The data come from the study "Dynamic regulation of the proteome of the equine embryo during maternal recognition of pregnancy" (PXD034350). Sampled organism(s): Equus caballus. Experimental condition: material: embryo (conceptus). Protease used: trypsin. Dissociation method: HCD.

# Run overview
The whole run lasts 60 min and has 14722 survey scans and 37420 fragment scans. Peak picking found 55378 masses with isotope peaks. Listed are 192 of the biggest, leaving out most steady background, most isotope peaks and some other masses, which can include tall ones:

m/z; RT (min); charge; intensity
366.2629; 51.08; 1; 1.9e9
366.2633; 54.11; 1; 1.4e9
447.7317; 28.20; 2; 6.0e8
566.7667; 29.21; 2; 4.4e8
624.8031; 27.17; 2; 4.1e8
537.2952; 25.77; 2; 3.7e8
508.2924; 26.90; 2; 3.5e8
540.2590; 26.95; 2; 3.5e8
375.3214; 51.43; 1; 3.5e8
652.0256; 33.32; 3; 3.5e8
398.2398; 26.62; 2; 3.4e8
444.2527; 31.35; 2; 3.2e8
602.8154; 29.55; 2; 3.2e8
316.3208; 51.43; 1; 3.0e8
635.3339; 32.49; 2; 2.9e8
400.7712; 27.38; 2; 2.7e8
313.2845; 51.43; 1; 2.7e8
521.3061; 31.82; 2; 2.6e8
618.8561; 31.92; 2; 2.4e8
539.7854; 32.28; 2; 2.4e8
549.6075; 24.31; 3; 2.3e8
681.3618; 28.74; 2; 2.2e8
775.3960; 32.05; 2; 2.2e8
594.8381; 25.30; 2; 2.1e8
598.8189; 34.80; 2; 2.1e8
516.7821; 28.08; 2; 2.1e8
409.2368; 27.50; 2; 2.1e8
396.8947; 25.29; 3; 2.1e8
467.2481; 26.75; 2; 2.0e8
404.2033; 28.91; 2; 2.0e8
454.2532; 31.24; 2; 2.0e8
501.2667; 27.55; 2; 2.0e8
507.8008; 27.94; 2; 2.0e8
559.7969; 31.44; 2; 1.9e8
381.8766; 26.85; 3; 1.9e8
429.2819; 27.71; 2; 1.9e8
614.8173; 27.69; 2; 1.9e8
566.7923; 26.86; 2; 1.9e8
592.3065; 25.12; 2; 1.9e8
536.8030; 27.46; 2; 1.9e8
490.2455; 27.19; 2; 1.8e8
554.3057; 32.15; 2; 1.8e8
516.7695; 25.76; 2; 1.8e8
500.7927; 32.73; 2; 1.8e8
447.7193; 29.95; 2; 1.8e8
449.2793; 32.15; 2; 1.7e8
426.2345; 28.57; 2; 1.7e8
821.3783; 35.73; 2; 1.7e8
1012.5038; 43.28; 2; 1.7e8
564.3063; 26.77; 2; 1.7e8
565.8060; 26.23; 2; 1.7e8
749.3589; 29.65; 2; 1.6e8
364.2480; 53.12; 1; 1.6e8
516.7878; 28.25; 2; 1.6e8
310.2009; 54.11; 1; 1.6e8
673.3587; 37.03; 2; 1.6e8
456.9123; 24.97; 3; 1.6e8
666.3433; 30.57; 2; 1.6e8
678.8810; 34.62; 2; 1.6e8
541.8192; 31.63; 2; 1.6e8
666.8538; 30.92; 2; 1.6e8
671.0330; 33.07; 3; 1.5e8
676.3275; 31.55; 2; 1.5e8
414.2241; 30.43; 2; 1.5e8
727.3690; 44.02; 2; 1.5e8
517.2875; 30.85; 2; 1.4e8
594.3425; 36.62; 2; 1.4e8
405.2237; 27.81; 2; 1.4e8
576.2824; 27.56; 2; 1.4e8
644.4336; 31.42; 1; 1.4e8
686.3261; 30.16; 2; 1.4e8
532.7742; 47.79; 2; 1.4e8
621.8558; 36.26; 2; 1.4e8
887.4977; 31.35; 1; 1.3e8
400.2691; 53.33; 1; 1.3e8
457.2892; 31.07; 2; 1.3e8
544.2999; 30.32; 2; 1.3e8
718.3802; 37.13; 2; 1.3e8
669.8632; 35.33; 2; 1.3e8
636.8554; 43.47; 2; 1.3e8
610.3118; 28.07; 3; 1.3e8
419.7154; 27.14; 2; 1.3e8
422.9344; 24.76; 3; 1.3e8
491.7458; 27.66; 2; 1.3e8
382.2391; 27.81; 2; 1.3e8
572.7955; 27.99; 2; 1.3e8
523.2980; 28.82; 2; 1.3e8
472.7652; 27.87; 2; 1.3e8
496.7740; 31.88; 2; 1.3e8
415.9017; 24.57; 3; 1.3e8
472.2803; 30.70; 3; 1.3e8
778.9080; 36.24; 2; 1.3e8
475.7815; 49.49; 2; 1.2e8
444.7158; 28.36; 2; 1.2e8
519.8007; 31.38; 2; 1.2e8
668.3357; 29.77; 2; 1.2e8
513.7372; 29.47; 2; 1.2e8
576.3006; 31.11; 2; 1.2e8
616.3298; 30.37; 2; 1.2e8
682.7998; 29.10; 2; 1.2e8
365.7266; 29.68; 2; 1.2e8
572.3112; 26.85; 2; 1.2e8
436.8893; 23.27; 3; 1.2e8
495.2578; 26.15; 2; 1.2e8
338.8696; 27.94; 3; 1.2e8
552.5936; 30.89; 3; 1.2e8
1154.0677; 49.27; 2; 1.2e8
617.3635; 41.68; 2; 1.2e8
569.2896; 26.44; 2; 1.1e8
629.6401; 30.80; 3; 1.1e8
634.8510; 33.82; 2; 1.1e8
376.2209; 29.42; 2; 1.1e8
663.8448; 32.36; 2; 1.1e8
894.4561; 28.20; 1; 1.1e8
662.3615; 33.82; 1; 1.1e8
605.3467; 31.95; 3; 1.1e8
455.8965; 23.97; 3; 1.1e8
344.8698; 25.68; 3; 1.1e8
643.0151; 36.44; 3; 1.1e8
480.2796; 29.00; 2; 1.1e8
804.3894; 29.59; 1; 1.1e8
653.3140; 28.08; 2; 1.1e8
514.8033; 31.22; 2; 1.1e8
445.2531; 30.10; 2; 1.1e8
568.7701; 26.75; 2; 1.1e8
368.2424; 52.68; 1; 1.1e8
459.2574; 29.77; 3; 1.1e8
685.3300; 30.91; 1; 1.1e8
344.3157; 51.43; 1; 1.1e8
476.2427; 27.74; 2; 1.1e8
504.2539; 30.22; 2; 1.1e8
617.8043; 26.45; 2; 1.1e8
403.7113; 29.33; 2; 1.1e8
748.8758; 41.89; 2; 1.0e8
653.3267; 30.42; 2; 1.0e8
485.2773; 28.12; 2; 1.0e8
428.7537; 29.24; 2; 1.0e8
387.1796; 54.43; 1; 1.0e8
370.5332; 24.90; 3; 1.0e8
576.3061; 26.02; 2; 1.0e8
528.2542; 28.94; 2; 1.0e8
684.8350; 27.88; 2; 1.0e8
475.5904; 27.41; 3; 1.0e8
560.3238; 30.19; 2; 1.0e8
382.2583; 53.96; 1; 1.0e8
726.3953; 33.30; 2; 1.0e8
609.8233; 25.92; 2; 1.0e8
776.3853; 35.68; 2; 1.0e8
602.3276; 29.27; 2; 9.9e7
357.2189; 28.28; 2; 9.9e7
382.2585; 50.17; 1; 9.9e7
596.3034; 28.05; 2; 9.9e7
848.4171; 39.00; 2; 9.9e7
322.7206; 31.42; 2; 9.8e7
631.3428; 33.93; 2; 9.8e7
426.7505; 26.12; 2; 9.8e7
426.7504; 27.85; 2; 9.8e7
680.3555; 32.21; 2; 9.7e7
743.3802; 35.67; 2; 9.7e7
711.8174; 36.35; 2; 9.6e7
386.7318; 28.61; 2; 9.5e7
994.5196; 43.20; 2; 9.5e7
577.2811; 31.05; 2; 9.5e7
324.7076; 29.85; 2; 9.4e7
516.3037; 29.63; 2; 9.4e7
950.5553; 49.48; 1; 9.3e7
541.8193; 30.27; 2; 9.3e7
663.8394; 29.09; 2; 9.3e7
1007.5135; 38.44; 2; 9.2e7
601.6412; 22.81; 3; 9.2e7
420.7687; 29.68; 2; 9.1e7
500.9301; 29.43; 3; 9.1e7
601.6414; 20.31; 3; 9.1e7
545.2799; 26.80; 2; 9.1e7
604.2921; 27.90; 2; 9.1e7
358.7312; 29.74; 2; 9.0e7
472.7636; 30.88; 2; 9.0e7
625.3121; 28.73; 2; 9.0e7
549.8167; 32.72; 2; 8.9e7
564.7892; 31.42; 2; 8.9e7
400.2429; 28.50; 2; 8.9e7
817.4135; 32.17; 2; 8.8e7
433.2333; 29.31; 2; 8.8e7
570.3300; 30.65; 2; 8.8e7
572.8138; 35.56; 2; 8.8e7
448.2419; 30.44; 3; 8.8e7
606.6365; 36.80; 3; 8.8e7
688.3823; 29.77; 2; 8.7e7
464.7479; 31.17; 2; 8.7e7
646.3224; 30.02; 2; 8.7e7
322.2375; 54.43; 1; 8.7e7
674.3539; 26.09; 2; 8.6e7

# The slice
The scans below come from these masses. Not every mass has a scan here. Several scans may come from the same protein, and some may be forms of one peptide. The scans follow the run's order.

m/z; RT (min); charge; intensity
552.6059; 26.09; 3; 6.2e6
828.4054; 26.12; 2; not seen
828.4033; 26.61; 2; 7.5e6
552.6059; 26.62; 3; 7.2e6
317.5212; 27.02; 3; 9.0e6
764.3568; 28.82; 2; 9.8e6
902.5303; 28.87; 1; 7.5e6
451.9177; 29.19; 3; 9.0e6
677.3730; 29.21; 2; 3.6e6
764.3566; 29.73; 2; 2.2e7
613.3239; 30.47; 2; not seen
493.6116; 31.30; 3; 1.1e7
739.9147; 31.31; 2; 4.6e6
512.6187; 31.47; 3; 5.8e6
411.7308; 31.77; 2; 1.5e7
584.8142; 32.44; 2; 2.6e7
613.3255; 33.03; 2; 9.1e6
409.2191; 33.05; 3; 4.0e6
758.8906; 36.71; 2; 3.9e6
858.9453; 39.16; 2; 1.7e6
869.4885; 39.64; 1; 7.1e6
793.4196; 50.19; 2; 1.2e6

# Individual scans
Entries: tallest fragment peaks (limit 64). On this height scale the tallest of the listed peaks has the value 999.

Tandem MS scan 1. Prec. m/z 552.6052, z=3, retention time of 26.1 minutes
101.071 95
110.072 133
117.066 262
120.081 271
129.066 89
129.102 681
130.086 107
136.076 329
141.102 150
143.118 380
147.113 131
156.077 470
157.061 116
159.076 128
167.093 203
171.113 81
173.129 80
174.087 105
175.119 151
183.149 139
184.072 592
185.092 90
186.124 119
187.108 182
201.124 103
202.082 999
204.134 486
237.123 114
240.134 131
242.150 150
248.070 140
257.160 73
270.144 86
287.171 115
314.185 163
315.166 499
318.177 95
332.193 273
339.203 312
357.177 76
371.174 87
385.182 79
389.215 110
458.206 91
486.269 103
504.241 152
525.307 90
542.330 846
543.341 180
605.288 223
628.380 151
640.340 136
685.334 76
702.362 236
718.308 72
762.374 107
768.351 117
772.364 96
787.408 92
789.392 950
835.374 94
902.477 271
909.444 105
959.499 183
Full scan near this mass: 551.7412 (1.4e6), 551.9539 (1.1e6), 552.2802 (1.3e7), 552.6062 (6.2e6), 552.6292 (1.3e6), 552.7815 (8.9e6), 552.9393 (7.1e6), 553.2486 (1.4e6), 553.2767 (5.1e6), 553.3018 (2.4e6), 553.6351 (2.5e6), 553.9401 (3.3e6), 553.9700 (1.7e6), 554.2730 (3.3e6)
Fragment ions: 147.113 is y1 +K, 332.193 is y3 +AN, 504.241 is y4 +D(cam), 605.288 is y5 +T, 768.351 is y6 +Y, 287.171 is b3 +KTG, 486.269 is b5 +QA, 640.340 is b7 +PG, 787.408 is b8 +F, 129.102 is y1-H2O, 130.086 is y1-NH3, 314.185 is y3-H2O, 315.166 is y3-NH3, 270.144 is b3-NH3, 101.071 is Q immonium, 120.081 is F immonium, 136.076 is Y immonium
Likeliest peptide: KTGQAPGFTYTD(cam)ANK, probability 50% / KTGQAPGFTYTDANK(cam), probability 20%
Same sequence; the site is what is uncertain.
From: Cytochrome c (CYCS, P00004), if the peptide is right

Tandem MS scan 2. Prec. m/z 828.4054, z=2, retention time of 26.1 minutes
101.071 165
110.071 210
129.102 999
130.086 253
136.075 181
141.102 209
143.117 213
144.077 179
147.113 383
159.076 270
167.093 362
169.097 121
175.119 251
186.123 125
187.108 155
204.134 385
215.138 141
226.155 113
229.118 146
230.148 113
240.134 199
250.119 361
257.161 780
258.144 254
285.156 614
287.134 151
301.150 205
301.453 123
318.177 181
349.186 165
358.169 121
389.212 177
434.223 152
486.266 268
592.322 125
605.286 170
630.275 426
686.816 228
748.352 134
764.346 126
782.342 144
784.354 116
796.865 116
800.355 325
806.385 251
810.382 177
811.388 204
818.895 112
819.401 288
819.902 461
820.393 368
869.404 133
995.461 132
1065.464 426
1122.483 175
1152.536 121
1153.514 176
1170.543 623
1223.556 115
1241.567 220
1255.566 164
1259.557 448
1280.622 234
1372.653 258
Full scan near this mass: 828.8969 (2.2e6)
Fragment ions: -
Likeliest peptide: not identified

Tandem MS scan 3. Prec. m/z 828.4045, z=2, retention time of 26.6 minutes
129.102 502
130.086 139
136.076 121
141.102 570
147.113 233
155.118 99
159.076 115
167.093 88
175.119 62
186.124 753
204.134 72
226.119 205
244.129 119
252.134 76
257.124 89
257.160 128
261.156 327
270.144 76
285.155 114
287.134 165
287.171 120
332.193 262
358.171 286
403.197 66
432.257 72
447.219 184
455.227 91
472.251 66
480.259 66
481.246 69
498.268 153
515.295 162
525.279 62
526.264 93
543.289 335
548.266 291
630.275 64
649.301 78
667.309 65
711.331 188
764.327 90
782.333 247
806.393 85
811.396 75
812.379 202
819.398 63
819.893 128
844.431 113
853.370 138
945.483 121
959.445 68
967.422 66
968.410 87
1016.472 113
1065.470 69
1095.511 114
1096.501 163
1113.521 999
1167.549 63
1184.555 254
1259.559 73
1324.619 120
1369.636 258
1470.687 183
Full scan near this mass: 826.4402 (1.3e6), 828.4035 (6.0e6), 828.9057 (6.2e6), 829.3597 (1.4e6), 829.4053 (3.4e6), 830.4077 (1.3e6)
Fragment ions: 147.113 is y1 +K, 261.156 is y2 +N, 332.193 is y3 +A, 447.219 is y4 +D, 548.266 is y5 +T, 711.331 is y6 +Y, 812.379 is y7 +T, 959.445 is y8 +F, 1016.472 is y9 +G, 1113.521 is y10 +P, 1184.555 is y11 +A, 1369.636 is y13 +GQ, 1470.687 is y14 +T, 186.124 is b1 +(cam)-K, 287.171 is b2 +T, 472.251 is b4 +GQ, 543.289 is b5 +A, 844.431 is b8 +PGF, 945.483 is b9 +T, 1324.619 is b12 +YTD, 129.102 is y1-H2O, 130.086 is y1-NH3, 244.129 is y2-NH3, 1095.511 is y10-H2O, 1096.501 is y10-NH3, 270.144 is b2-NH3, 455.227 is b4-NH3, 525.279 is b5-H2O, 526.264 is b5-NH3, 515.295 is a5, 819.398 is parent-H2O 2+, 819.893 is parent-NH3 2+, 159.076 is int. TG, 226.119 is int. APG, 257.124 is int. GQA, 287.134 is int. TGQ, 358.171 is int. TGQA, 403.197 is int. PGFT, 667.309 is int. PGFTYT, 136.076 is Y immonium
Likeliest peptide: (cam)-KTGQAPGFTYTDANK, probability 90%
From: Cytochrome c (CYCS, P00004)

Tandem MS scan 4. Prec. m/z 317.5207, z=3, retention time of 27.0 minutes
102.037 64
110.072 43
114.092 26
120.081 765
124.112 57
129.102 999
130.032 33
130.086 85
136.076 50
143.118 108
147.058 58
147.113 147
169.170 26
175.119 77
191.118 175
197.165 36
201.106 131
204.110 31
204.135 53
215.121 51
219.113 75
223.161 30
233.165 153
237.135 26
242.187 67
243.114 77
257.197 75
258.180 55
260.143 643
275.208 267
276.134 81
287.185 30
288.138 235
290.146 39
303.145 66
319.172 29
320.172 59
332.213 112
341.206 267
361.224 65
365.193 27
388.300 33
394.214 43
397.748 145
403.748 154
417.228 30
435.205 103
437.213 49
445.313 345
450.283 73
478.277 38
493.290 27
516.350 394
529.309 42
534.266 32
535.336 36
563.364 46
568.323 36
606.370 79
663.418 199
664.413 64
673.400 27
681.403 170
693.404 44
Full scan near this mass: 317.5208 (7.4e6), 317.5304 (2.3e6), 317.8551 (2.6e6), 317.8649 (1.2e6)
Fragment ions: 147.113 is y1 +K, 275.208 is y2 +K, 445.313 is y4 +GI, 223.161 is y4 2+, 516.350 is y5 +A, 663.418 is y6 +F, 332.213 is y6 2+, 288.138 is b2 +(carb)-MI, 435.205 is b3 +F, 129.102 is y1-H2O, 130.086 is y1-NH3, 257.197 is y2-H2O, 258.180 is y2-NH3, 394.214 is b7-NH3 2+, 147.058 is a1, 260.143 is a2, 191.118 is int. FA-CO, 219.113 is int. FA, 242.187 is int. IK, 276.134 is int. FAG, 120.081 is F immonium
Likeliest peptide: (carb)-MIFAGIKK, probability 70% / (carb)-MIFAGLKK, probability 10%
The I/L forms fit the peaks equally well.
From: Cytochrome c (CYCS, P00004), if the peptide is right

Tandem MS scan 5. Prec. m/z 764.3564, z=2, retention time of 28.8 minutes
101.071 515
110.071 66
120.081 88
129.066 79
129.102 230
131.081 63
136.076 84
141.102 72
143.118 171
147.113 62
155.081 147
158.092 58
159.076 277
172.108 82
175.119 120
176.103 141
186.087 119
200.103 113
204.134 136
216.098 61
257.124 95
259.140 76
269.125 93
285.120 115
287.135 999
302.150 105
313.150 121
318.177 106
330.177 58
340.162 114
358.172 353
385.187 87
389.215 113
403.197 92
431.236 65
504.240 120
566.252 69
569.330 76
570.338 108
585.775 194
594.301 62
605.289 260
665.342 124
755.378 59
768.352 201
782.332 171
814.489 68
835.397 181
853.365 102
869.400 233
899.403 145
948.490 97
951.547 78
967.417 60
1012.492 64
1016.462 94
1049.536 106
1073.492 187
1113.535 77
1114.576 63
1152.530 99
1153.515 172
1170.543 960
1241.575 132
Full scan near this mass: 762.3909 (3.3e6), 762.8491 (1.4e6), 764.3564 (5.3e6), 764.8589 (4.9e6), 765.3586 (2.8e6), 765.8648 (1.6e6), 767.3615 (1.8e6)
Fragment ions: -
Likeliest peptide: no confident match

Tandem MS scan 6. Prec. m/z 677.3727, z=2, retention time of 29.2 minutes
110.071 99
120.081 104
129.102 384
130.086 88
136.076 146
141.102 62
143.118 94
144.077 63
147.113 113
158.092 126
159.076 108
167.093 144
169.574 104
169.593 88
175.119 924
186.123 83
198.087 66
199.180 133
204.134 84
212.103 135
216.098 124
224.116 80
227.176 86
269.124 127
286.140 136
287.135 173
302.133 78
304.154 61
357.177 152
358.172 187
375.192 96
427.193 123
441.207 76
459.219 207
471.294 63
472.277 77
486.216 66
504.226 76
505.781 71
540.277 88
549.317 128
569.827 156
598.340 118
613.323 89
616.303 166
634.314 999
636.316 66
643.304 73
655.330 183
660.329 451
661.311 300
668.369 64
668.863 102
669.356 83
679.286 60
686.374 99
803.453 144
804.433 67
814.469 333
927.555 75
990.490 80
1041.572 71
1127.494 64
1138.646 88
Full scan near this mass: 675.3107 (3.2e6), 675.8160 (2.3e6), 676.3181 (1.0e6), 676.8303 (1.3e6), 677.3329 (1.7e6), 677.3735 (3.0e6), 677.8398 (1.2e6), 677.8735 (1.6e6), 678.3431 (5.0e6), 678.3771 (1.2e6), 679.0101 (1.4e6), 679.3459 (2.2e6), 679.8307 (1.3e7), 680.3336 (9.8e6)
Fragment ions: 147.113 is y1 +K, 814.469 is y7, 927.555 is y8 +L, 1138.646 is y10 +PN, 569.827 is y10 2+, 598.340 is y11 2+ +G, 159.076 is b1 +(cam)-T, 216.098 is b2 +G, 427.193 is b4 +PN, 540.277 is b5 +L, 129.102 is y1-H2O, 130.086 is y1-NH3, 198.087 is b2-H2O, 668.369 is parent-H2O 2+, 668.863 is parent-NH3 2+, 110.071 is H immonium, 120.081 is F immonium
Likeliest peptide: (cam)-TGPNLHGLFGRK, probability 40%
From: Cytochrome c (CYCS, P00004), if the peptide is right

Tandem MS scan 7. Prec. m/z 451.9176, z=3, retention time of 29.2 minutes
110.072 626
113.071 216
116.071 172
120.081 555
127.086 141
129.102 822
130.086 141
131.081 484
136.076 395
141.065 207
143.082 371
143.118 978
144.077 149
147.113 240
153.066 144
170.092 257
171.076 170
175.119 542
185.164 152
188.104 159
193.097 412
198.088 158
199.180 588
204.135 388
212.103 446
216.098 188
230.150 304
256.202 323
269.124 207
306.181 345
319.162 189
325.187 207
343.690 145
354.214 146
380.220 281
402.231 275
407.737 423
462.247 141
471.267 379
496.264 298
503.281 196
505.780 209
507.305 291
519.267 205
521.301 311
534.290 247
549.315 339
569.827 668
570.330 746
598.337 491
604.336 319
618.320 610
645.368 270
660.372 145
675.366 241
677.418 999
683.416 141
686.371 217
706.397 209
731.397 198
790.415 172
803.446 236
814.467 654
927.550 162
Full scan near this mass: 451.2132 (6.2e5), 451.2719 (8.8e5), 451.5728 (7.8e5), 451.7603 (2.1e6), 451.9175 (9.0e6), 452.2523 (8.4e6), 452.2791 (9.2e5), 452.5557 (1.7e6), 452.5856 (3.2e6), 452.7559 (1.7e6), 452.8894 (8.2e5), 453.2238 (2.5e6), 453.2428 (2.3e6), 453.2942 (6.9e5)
Fragment ions: 147.113 is y1 +K, 507.305 is y4 +FGR, 814.467 is y7 +HGL, 407.737 is y7 2+, 927.550 is y8 +L, 521.301 is y9 2+ +N, 569.827 is y10 2+ +P, 380.220 is y10 3+, 598.337 is y11 2+ +G, 216.098 is b2 +(cam)-TG, 129.102 is y1-H2O, 130.086 is y1-NH3, 198.088 is b2-H2O, 131.081 is a1, 188.104 is a2, 269.124 is int. GPN, 325.187 is int. PNL, 462.247 is int. PNLH, 519.267 is int. PNLHG, 110.072 is H immonium, 120.081 is F immonium, 570.330 is y10 2+ isotope
Likeliest peptide: (cam)-TGPNLHGLFGRK, probability 80%
From: Cytochrome c (CYCS, P00004), if the peptide is right

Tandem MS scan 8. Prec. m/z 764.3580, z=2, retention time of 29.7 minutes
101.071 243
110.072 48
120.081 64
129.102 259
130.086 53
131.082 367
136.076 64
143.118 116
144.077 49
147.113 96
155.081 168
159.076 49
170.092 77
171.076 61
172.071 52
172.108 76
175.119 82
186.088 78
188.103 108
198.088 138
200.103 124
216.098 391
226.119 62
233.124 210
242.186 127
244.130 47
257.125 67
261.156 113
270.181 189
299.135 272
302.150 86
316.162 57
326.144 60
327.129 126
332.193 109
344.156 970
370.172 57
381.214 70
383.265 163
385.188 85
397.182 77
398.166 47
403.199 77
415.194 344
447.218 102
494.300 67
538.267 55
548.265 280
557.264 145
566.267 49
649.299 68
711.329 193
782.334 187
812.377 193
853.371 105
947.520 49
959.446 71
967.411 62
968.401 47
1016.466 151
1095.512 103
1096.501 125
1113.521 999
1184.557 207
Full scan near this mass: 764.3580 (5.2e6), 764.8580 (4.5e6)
Against scan 3, this peptide measures about 128.09 Da lighter. The peaks in common include that scan's y4, y5, y6, y7, y8, y9, y10 and y11. Shifted by that mass: scan 3's b2 to 159.076 (b1 here), b4 to 344.156 (b3 here), b5 to 415.194 (b4 here).
Fragment ions: 147.113 is y1 +K, 261.156 is y2 +N, 332.193 is y3 +A, 447.218 is y4 +D, 548.265 is y5 +T, 711.329 is y6 +Y, 812.377 is y7 +T, 959.446 is y8 +F, 1016.466 is y9 +G, 1113.521 is y10 +P, 557.264 is y10 2+, 1184.557 is y11 +A, 159.076 is b1 +(cam)-T, 216.098 is b2 +G, 344.156 is b3 +Q, 415.194 is b4 +A, 129.102 is y1-H2O, 130.086 is y1-NH3, 244.130 is y2-NH3, 1095.512 is y10-H2O, 1096.501 is y10-NH3, 198.088 is b2-H2O, 326.144 is b3-H2O, 327.129 is b3-NH3, 397.182 is b4-H2O, 398.166 is b4-NH3, 131.082 is a1, 188.103 is a2, 316.162 is a3, 155.081 is int. PG, 172.108 is int. QA-CO, 186.088 is int. GQ, 200.103 is int. QA, 226.119 is int. APG, 257.125 is int. GQA, 302.150 is int. PGF, 403.199 is int. PGFT, 101.071 is Q immonium, 120.081 is F immonium, 136.076 is Y immonium
Likeliest peptide: (cam)-TGQAPGFTYTDANK, probability 65%
From: Cytochrome c (CYCS, P00004), if the peptide is right

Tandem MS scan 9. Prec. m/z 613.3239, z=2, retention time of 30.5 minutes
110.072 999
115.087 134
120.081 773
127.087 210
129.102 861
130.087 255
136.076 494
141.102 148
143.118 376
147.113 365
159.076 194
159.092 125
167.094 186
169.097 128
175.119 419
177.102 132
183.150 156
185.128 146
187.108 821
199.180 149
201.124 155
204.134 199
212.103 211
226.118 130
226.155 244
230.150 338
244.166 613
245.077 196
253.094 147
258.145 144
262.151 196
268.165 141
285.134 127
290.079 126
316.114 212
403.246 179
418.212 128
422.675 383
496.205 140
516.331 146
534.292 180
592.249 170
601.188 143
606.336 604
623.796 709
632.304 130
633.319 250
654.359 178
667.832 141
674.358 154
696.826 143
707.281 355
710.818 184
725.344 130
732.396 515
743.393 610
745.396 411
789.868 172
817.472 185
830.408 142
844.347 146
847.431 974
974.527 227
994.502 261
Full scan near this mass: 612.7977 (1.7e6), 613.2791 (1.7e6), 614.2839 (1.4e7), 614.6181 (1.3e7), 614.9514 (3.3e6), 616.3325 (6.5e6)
Fragment ions: -
Likeliest peptide: no peptide assigned

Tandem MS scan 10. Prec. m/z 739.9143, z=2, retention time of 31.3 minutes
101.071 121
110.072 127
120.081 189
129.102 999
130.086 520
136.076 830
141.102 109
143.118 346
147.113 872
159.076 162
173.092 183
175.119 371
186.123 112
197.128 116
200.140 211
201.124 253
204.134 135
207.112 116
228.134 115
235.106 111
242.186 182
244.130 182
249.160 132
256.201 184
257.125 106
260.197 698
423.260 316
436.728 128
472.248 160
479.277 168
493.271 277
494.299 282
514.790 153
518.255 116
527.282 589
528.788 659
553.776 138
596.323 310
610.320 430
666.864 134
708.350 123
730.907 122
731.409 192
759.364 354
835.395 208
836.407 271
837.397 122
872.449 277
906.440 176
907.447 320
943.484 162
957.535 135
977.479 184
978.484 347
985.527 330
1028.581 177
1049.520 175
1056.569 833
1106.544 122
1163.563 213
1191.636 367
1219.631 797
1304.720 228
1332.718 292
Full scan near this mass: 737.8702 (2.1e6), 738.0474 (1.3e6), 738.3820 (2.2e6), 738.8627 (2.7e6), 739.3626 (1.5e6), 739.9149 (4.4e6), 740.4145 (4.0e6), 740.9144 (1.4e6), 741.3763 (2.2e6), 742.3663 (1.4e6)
Fragment ions: 147.113 is y1 +K, 260.197 is y2 +L, 423.260 is y3 +Y, 494.299 is y4 +A, 759.364 is b6, 872.449 is b7 +L, 436.728 is b7 2+, 985.527 is b8 +I, 493.271 is b8 2+, 1056.569 is b9 +A, 528.788 is b9 2+, 1219.631 is b10 +Y, 610.320 is b10 2+, 1332.718 is b11 +L, 666.864 is b11 2+, 129.102 is y1-H2O, 130.086 is y1-NH3, 242.186 is y2-H2O, 957.535 is a8, 1028.581 is a9, 1191.636 is a10, 1304.720 is a11, 730.907 is parent-H2O 2+, 207.112 is int. AY-CO, 235.106 is int. AY, 136.076 is Y immonium, 731.409 is parent-H2O 2+ isotope
Likeliest peptide: KTEREDLIAYLK, probability 99%
From: Cytochrome c (CYCS, P00004)

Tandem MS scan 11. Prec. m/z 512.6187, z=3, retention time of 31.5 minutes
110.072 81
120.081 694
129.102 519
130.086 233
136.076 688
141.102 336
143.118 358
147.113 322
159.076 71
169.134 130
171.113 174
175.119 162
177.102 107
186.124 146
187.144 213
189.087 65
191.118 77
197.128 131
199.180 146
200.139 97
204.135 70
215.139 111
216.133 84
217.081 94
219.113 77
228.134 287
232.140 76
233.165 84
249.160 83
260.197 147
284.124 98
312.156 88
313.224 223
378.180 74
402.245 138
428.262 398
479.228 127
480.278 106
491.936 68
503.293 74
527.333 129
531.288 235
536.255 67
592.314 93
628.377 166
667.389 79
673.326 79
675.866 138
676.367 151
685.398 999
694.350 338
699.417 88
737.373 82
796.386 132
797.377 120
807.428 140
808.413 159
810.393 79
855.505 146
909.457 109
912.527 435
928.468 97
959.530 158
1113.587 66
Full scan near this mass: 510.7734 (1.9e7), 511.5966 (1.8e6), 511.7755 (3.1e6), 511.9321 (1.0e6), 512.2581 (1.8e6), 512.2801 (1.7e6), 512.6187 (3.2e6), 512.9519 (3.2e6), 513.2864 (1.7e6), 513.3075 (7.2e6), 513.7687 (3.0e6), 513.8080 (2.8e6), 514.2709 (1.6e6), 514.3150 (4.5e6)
Fragment ions: 147.113 is y1 +K, 260.197 is y2 +L, 675.866 is y11 2+, 186.124 is b1 +(cam)-K, 1113.587 is b9, 129.102 is y1-H2O, 130.086 is y1-NH3, 136.076 is Y immonium, 676.367 is y11 2+ isotope
Likeliest peptide: (cam)-KTEREDLIAYLK, probability 20% / K(cam)TEREDLIAYLK, probability 20%
Same sequence; the site is what is uncertain.
From: Cytochrome c (CYCS, P00004), if the peptide is right

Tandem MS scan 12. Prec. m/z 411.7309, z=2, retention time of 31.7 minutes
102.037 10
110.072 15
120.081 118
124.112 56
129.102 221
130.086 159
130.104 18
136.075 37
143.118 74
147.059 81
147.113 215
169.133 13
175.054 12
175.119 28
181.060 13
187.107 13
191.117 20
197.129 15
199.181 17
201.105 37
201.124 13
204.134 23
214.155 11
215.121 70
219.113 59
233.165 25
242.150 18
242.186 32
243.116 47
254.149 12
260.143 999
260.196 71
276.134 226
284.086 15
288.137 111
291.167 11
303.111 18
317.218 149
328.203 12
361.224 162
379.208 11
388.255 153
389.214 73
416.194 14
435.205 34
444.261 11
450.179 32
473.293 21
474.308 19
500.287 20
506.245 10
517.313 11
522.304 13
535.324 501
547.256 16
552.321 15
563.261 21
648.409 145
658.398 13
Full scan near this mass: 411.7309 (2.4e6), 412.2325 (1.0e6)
Fragment ions: 147.113 is y1 +K, 260.196 is y2 +I, 317.218 is y3 +G, 388.255 is y4 +A, 535.324 is y5 +F, 648.409 is y6 +I, 175.054 is b1 +(carb)-M, 288.137 is b2 +I, 435.205 is b3 +F, 506.245 is b4 +A, 563.261 is b5 +G, 129.102 is y1-H2O, 130.086 is y1-NH3, 242.186 is y2-H2O, 147.059 is a1, 260.143 is a2, 191.117 is int. FA-CO, 219.113 is int. FA, 242.150 is int. AGI, 276.134 is int. FAG, 120.081 is F immonium, 130.104 is y1-H2O isotope
Likeliest peptide: (carb)-MIFAGIK, probability 75% / (carb)-MIFAGLK, probability 10%
The I/L forms fit the peaks equally well.
From: Cytochrome c (CYCS, P00004)

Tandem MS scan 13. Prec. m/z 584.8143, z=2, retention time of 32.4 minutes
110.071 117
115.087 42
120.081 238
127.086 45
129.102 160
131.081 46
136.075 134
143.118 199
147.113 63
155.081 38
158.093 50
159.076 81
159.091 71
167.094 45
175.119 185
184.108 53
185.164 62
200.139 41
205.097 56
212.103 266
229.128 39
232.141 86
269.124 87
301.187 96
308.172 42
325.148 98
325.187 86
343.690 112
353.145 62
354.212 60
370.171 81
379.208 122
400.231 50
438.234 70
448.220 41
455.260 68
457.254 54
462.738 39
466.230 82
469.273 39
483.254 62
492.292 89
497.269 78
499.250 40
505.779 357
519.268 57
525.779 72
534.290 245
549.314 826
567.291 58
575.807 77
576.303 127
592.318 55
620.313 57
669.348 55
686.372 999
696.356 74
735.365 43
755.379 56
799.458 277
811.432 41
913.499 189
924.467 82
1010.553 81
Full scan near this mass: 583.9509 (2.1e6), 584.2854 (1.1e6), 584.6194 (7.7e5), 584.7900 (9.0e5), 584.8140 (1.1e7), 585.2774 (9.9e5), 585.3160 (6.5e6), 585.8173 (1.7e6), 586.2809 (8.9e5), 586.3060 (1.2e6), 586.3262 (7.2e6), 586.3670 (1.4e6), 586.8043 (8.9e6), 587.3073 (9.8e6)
Fragment ions: 175.119 is y1 +R, 232.141 is y2 +G, 379.208 is y3 +F, 492.292 is y4 +L, 549.314 is y5 +G, 686.372 is y6 +H, 343.690 is y6 2+, 799.458 is y7 +L, 400.231 is y7 2+, 913.499 is y8 +N, 457.254 is y8 2+, 1010.553 is y9 +P, 505.779 is y9 2+, 534.290 is y10 2+ +G, 159.076 is b2 +TG, 370.171 is b4 +PN, 483.254 is b5 +L, 620.313 is b6 +H, 158.093 is y1-NH3, 669.348 is y6-NH3, 497.269 is y9-NH3 2+, 525.779 is y10-NH3 2+, 353.145 is b4-NH3, 466.230 is b5-NH3, 131.081 is a2, 455.260 is a5, 592.318 is a6, 575.807 is parent-H2O 2+, 576.303 is parent-NH3 2+, 127.086 is int. GP-CO, 155.081 is int. GP, 184.108 is int. PN-CO, 205.097 is int. FG, 212.103 is int. PN, 269.124 is int. GPN, 308.172 is int. LHG, 325.187 is int. PNL, 519.268 is int. PNLHG, 110.071 is H immonium, 120.081 is F immonium
Likeliest peptide: TGPNLHGLFGR, probability 99%
From: Cytochrome c (CYCS, P00004)

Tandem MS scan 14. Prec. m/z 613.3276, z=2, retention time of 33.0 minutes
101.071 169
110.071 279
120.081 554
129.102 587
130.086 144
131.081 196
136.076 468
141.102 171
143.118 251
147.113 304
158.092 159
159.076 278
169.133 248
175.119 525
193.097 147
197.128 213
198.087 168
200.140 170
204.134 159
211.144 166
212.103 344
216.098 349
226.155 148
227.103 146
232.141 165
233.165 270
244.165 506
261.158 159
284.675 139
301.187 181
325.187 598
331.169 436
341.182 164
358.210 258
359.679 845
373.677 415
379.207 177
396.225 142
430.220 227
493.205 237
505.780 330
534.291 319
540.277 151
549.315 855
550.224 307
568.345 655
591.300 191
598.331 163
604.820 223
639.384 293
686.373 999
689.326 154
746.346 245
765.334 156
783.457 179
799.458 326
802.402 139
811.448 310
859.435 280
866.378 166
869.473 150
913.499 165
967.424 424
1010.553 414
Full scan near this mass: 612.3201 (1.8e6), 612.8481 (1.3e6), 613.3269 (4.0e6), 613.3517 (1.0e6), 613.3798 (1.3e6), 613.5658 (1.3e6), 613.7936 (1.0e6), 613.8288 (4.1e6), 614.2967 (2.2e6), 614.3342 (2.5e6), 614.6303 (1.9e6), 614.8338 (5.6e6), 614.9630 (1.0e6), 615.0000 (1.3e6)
Against scan 13, the neutral mass is about 57.03 Da heavier. The peaks in common include that scan's y3, y5, y6, y7, y8, y9, y9 2+ and y10 2+. Moved by the same mass: that scan's b2 to 216.098, b5 to 540.277.
Fragment ions: 175.119 is y1 +R, 232.141 is y2 +G, 379.207 is y3 +F, 549.315 is y5 +GL, 686.373 is y6 +H, 799.458 is y7 +L, 913.499 is y8 +N, 1010.553 is y9 +P, 505.780 is y9 2+, 534.291 is y10 2+ +G, 159.076 is b1 +(cam)-T, 216.098 is b2 +G, 540.277 is b5 +PNL, 158.092 is y1-NH3, 198.087 is b2-H2O, 131.081 is a1, 325.187 is int. PNL, 110.071 is H immonium, 120.081 is F immonium
Likeliest peptide: (cam)-TGPNLHGLFGR, probability 90%
From: Cytochrome c (CYCS, P00004)

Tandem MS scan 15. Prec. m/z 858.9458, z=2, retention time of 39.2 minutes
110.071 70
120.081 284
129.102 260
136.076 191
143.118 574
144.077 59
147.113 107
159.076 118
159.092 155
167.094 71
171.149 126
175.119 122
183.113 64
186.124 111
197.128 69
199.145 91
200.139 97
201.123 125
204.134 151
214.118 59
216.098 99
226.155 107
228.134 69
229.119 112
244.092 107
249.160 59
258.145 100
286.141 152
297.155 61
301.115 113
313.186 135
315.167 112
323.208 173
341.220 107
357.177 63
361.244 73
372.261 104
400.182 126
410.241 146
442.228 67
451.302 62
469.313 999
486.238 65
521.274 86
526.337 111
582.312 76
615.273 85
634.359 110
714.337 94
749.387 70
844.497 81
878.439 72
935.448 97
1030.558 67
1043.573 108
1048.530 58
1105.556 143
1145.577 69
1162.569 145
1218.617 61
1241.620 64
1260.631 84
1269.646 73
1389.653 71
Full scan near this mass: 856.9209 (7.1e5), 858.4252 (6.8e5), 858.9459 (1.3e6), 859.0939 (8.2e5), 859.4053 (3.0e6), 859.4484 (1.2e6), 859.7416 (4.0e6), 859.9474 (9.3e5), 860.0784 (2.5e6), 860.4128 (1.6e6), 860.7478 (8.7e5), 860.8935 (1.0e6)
Fragment ions: 147.113 is y1 +K, 361.244 is y3 +LT, 521.274 is y4 +C(cam), 634.359 is y5 +L, 749.387 is y6 +D, 935.448 is y7 +E(cam), 1048.530 is y8 +I, 1162.569 is y9 +N, 199.145 is b2 +VV, 313.186 is b3 +N, 442.228 is b4 +E, 129.102 is y1-H2O, 171.149 is a2
Likeliest peptide: VVNEINIE(cam)DLC(cam)LTK, probability 35%
From: CDGSH iron-sulfur domain-containing protein 2 (CISD2, A0A9L0TJ72), if the peptide is right

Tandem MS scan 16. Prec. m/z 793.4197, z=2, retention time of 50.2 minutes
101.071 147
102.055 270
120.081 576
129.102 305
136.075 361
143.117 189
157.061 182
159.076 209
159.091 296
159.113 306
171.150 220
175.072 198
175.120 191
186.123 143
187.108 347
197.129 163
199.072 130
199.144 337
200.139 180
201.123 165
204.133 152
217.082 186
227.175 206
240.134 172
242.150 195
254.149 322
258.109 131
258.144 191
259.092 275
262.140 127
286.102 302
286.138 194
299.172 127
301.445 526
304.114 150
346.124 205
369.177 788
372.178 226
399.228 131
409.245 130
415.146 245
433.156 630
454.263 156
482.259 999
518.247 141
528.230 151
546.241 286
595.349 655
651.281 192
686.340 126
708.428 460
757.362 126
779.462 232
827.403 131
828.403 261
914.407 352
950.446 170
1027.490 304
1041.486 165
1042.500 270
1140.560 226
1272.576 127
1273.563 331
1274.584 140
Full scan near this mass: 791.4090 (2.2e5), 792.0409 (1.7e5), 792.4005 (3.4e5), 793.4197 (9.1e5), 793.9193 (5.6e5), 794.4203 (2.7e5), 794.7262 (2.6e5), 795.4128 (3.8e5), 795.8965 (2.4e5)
Fragment ions: 262.140 is y3 +SVG, 175.072 is b2 +SS, 304.114 is b3 +E, 433.156 is b4 +E, 546.241 is b5 +L, 914.407 is b8 +PVD(cam), 1027.490 is b9 +I, 157.061 is b2-H2O, 286.102 is b3-H2O, 415.146 is b4-H2O, 528.230 is b5-H2O, 518.247 is a5, 102.055 is E immonium
Likeliest peptide: SSEELPVD(cam)IILASVG, probability 70%
From: Coatomer subunit gamma (COPG1, F7CY72), if the peptide is right

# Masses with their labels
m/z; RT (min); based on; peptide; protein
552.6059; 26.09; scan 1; KTGQAPGFTYTD(cam)ANK (uncertain); CYCS, if the peptide is right
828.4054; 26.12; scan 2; unknown; -
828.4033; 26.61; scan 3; (cam)-KTGQAPGFTYTDANK; CYCS
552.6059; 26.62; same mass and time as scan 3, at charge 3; (cam)-KTGQAPGFTYTDANK; CYCS
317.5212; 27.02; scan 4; (carb)-MIFAGIKK (uncertain); CYCS, if the peptide is right
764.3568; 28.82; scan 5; unknown; -
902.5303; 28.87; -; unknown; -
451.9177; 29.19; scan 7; (cam)-TGPNLHGLFGRK (uncertain); CYCS, if the peptide is right
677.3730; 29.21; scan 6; (cam)-TGPNLHGLFGRK (only a guess); CYCS, if the peptide is right
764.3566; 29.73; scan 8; (cam)-TGQAPGFTYTDANK (uncertain); CYCS, if the peptide is right
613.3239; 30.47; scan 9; unknown; -
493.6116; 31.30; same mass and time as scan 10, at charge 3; KTEREDLIAYLK; CYCS
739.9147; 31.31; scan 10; KTEREDLIAYLK; CYCS
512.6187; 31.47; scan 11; (cam)-KTEREDLIAYLK (only a guess); CYCS, if the peptide is right
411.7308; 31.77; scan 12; (carb)-MIFAGIK (I or L uncertain); CYCS
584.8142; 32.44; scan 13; TGPNLHGLFGR; CYCS
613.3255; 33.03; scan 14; (cam)-TGPNLHGLFGR; CYCS
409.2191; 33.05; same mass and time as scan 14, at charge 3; (cam)-TGPNLHGLFGR; CYCS
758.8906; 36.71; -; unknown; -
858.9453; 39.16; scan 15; VVNEINIE(cam)DLC(cam)LTK (only a guess); CISD2, if the peptide is right
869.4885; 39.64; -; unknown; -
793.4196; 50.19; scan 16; SSEELPVD(cam)IILASVG (uncertain); COPG1, if the peptide is right

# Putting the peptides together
- Scans 3, 10, 12, 13 and 14: 4 peptides of Cytochrome c (CYCS, P00004). These scans cover residues 29-54, 81-87 and 89-100 of its 105 residues. Scans 1, 4, 6, 7, 8 and 11 may belong here too.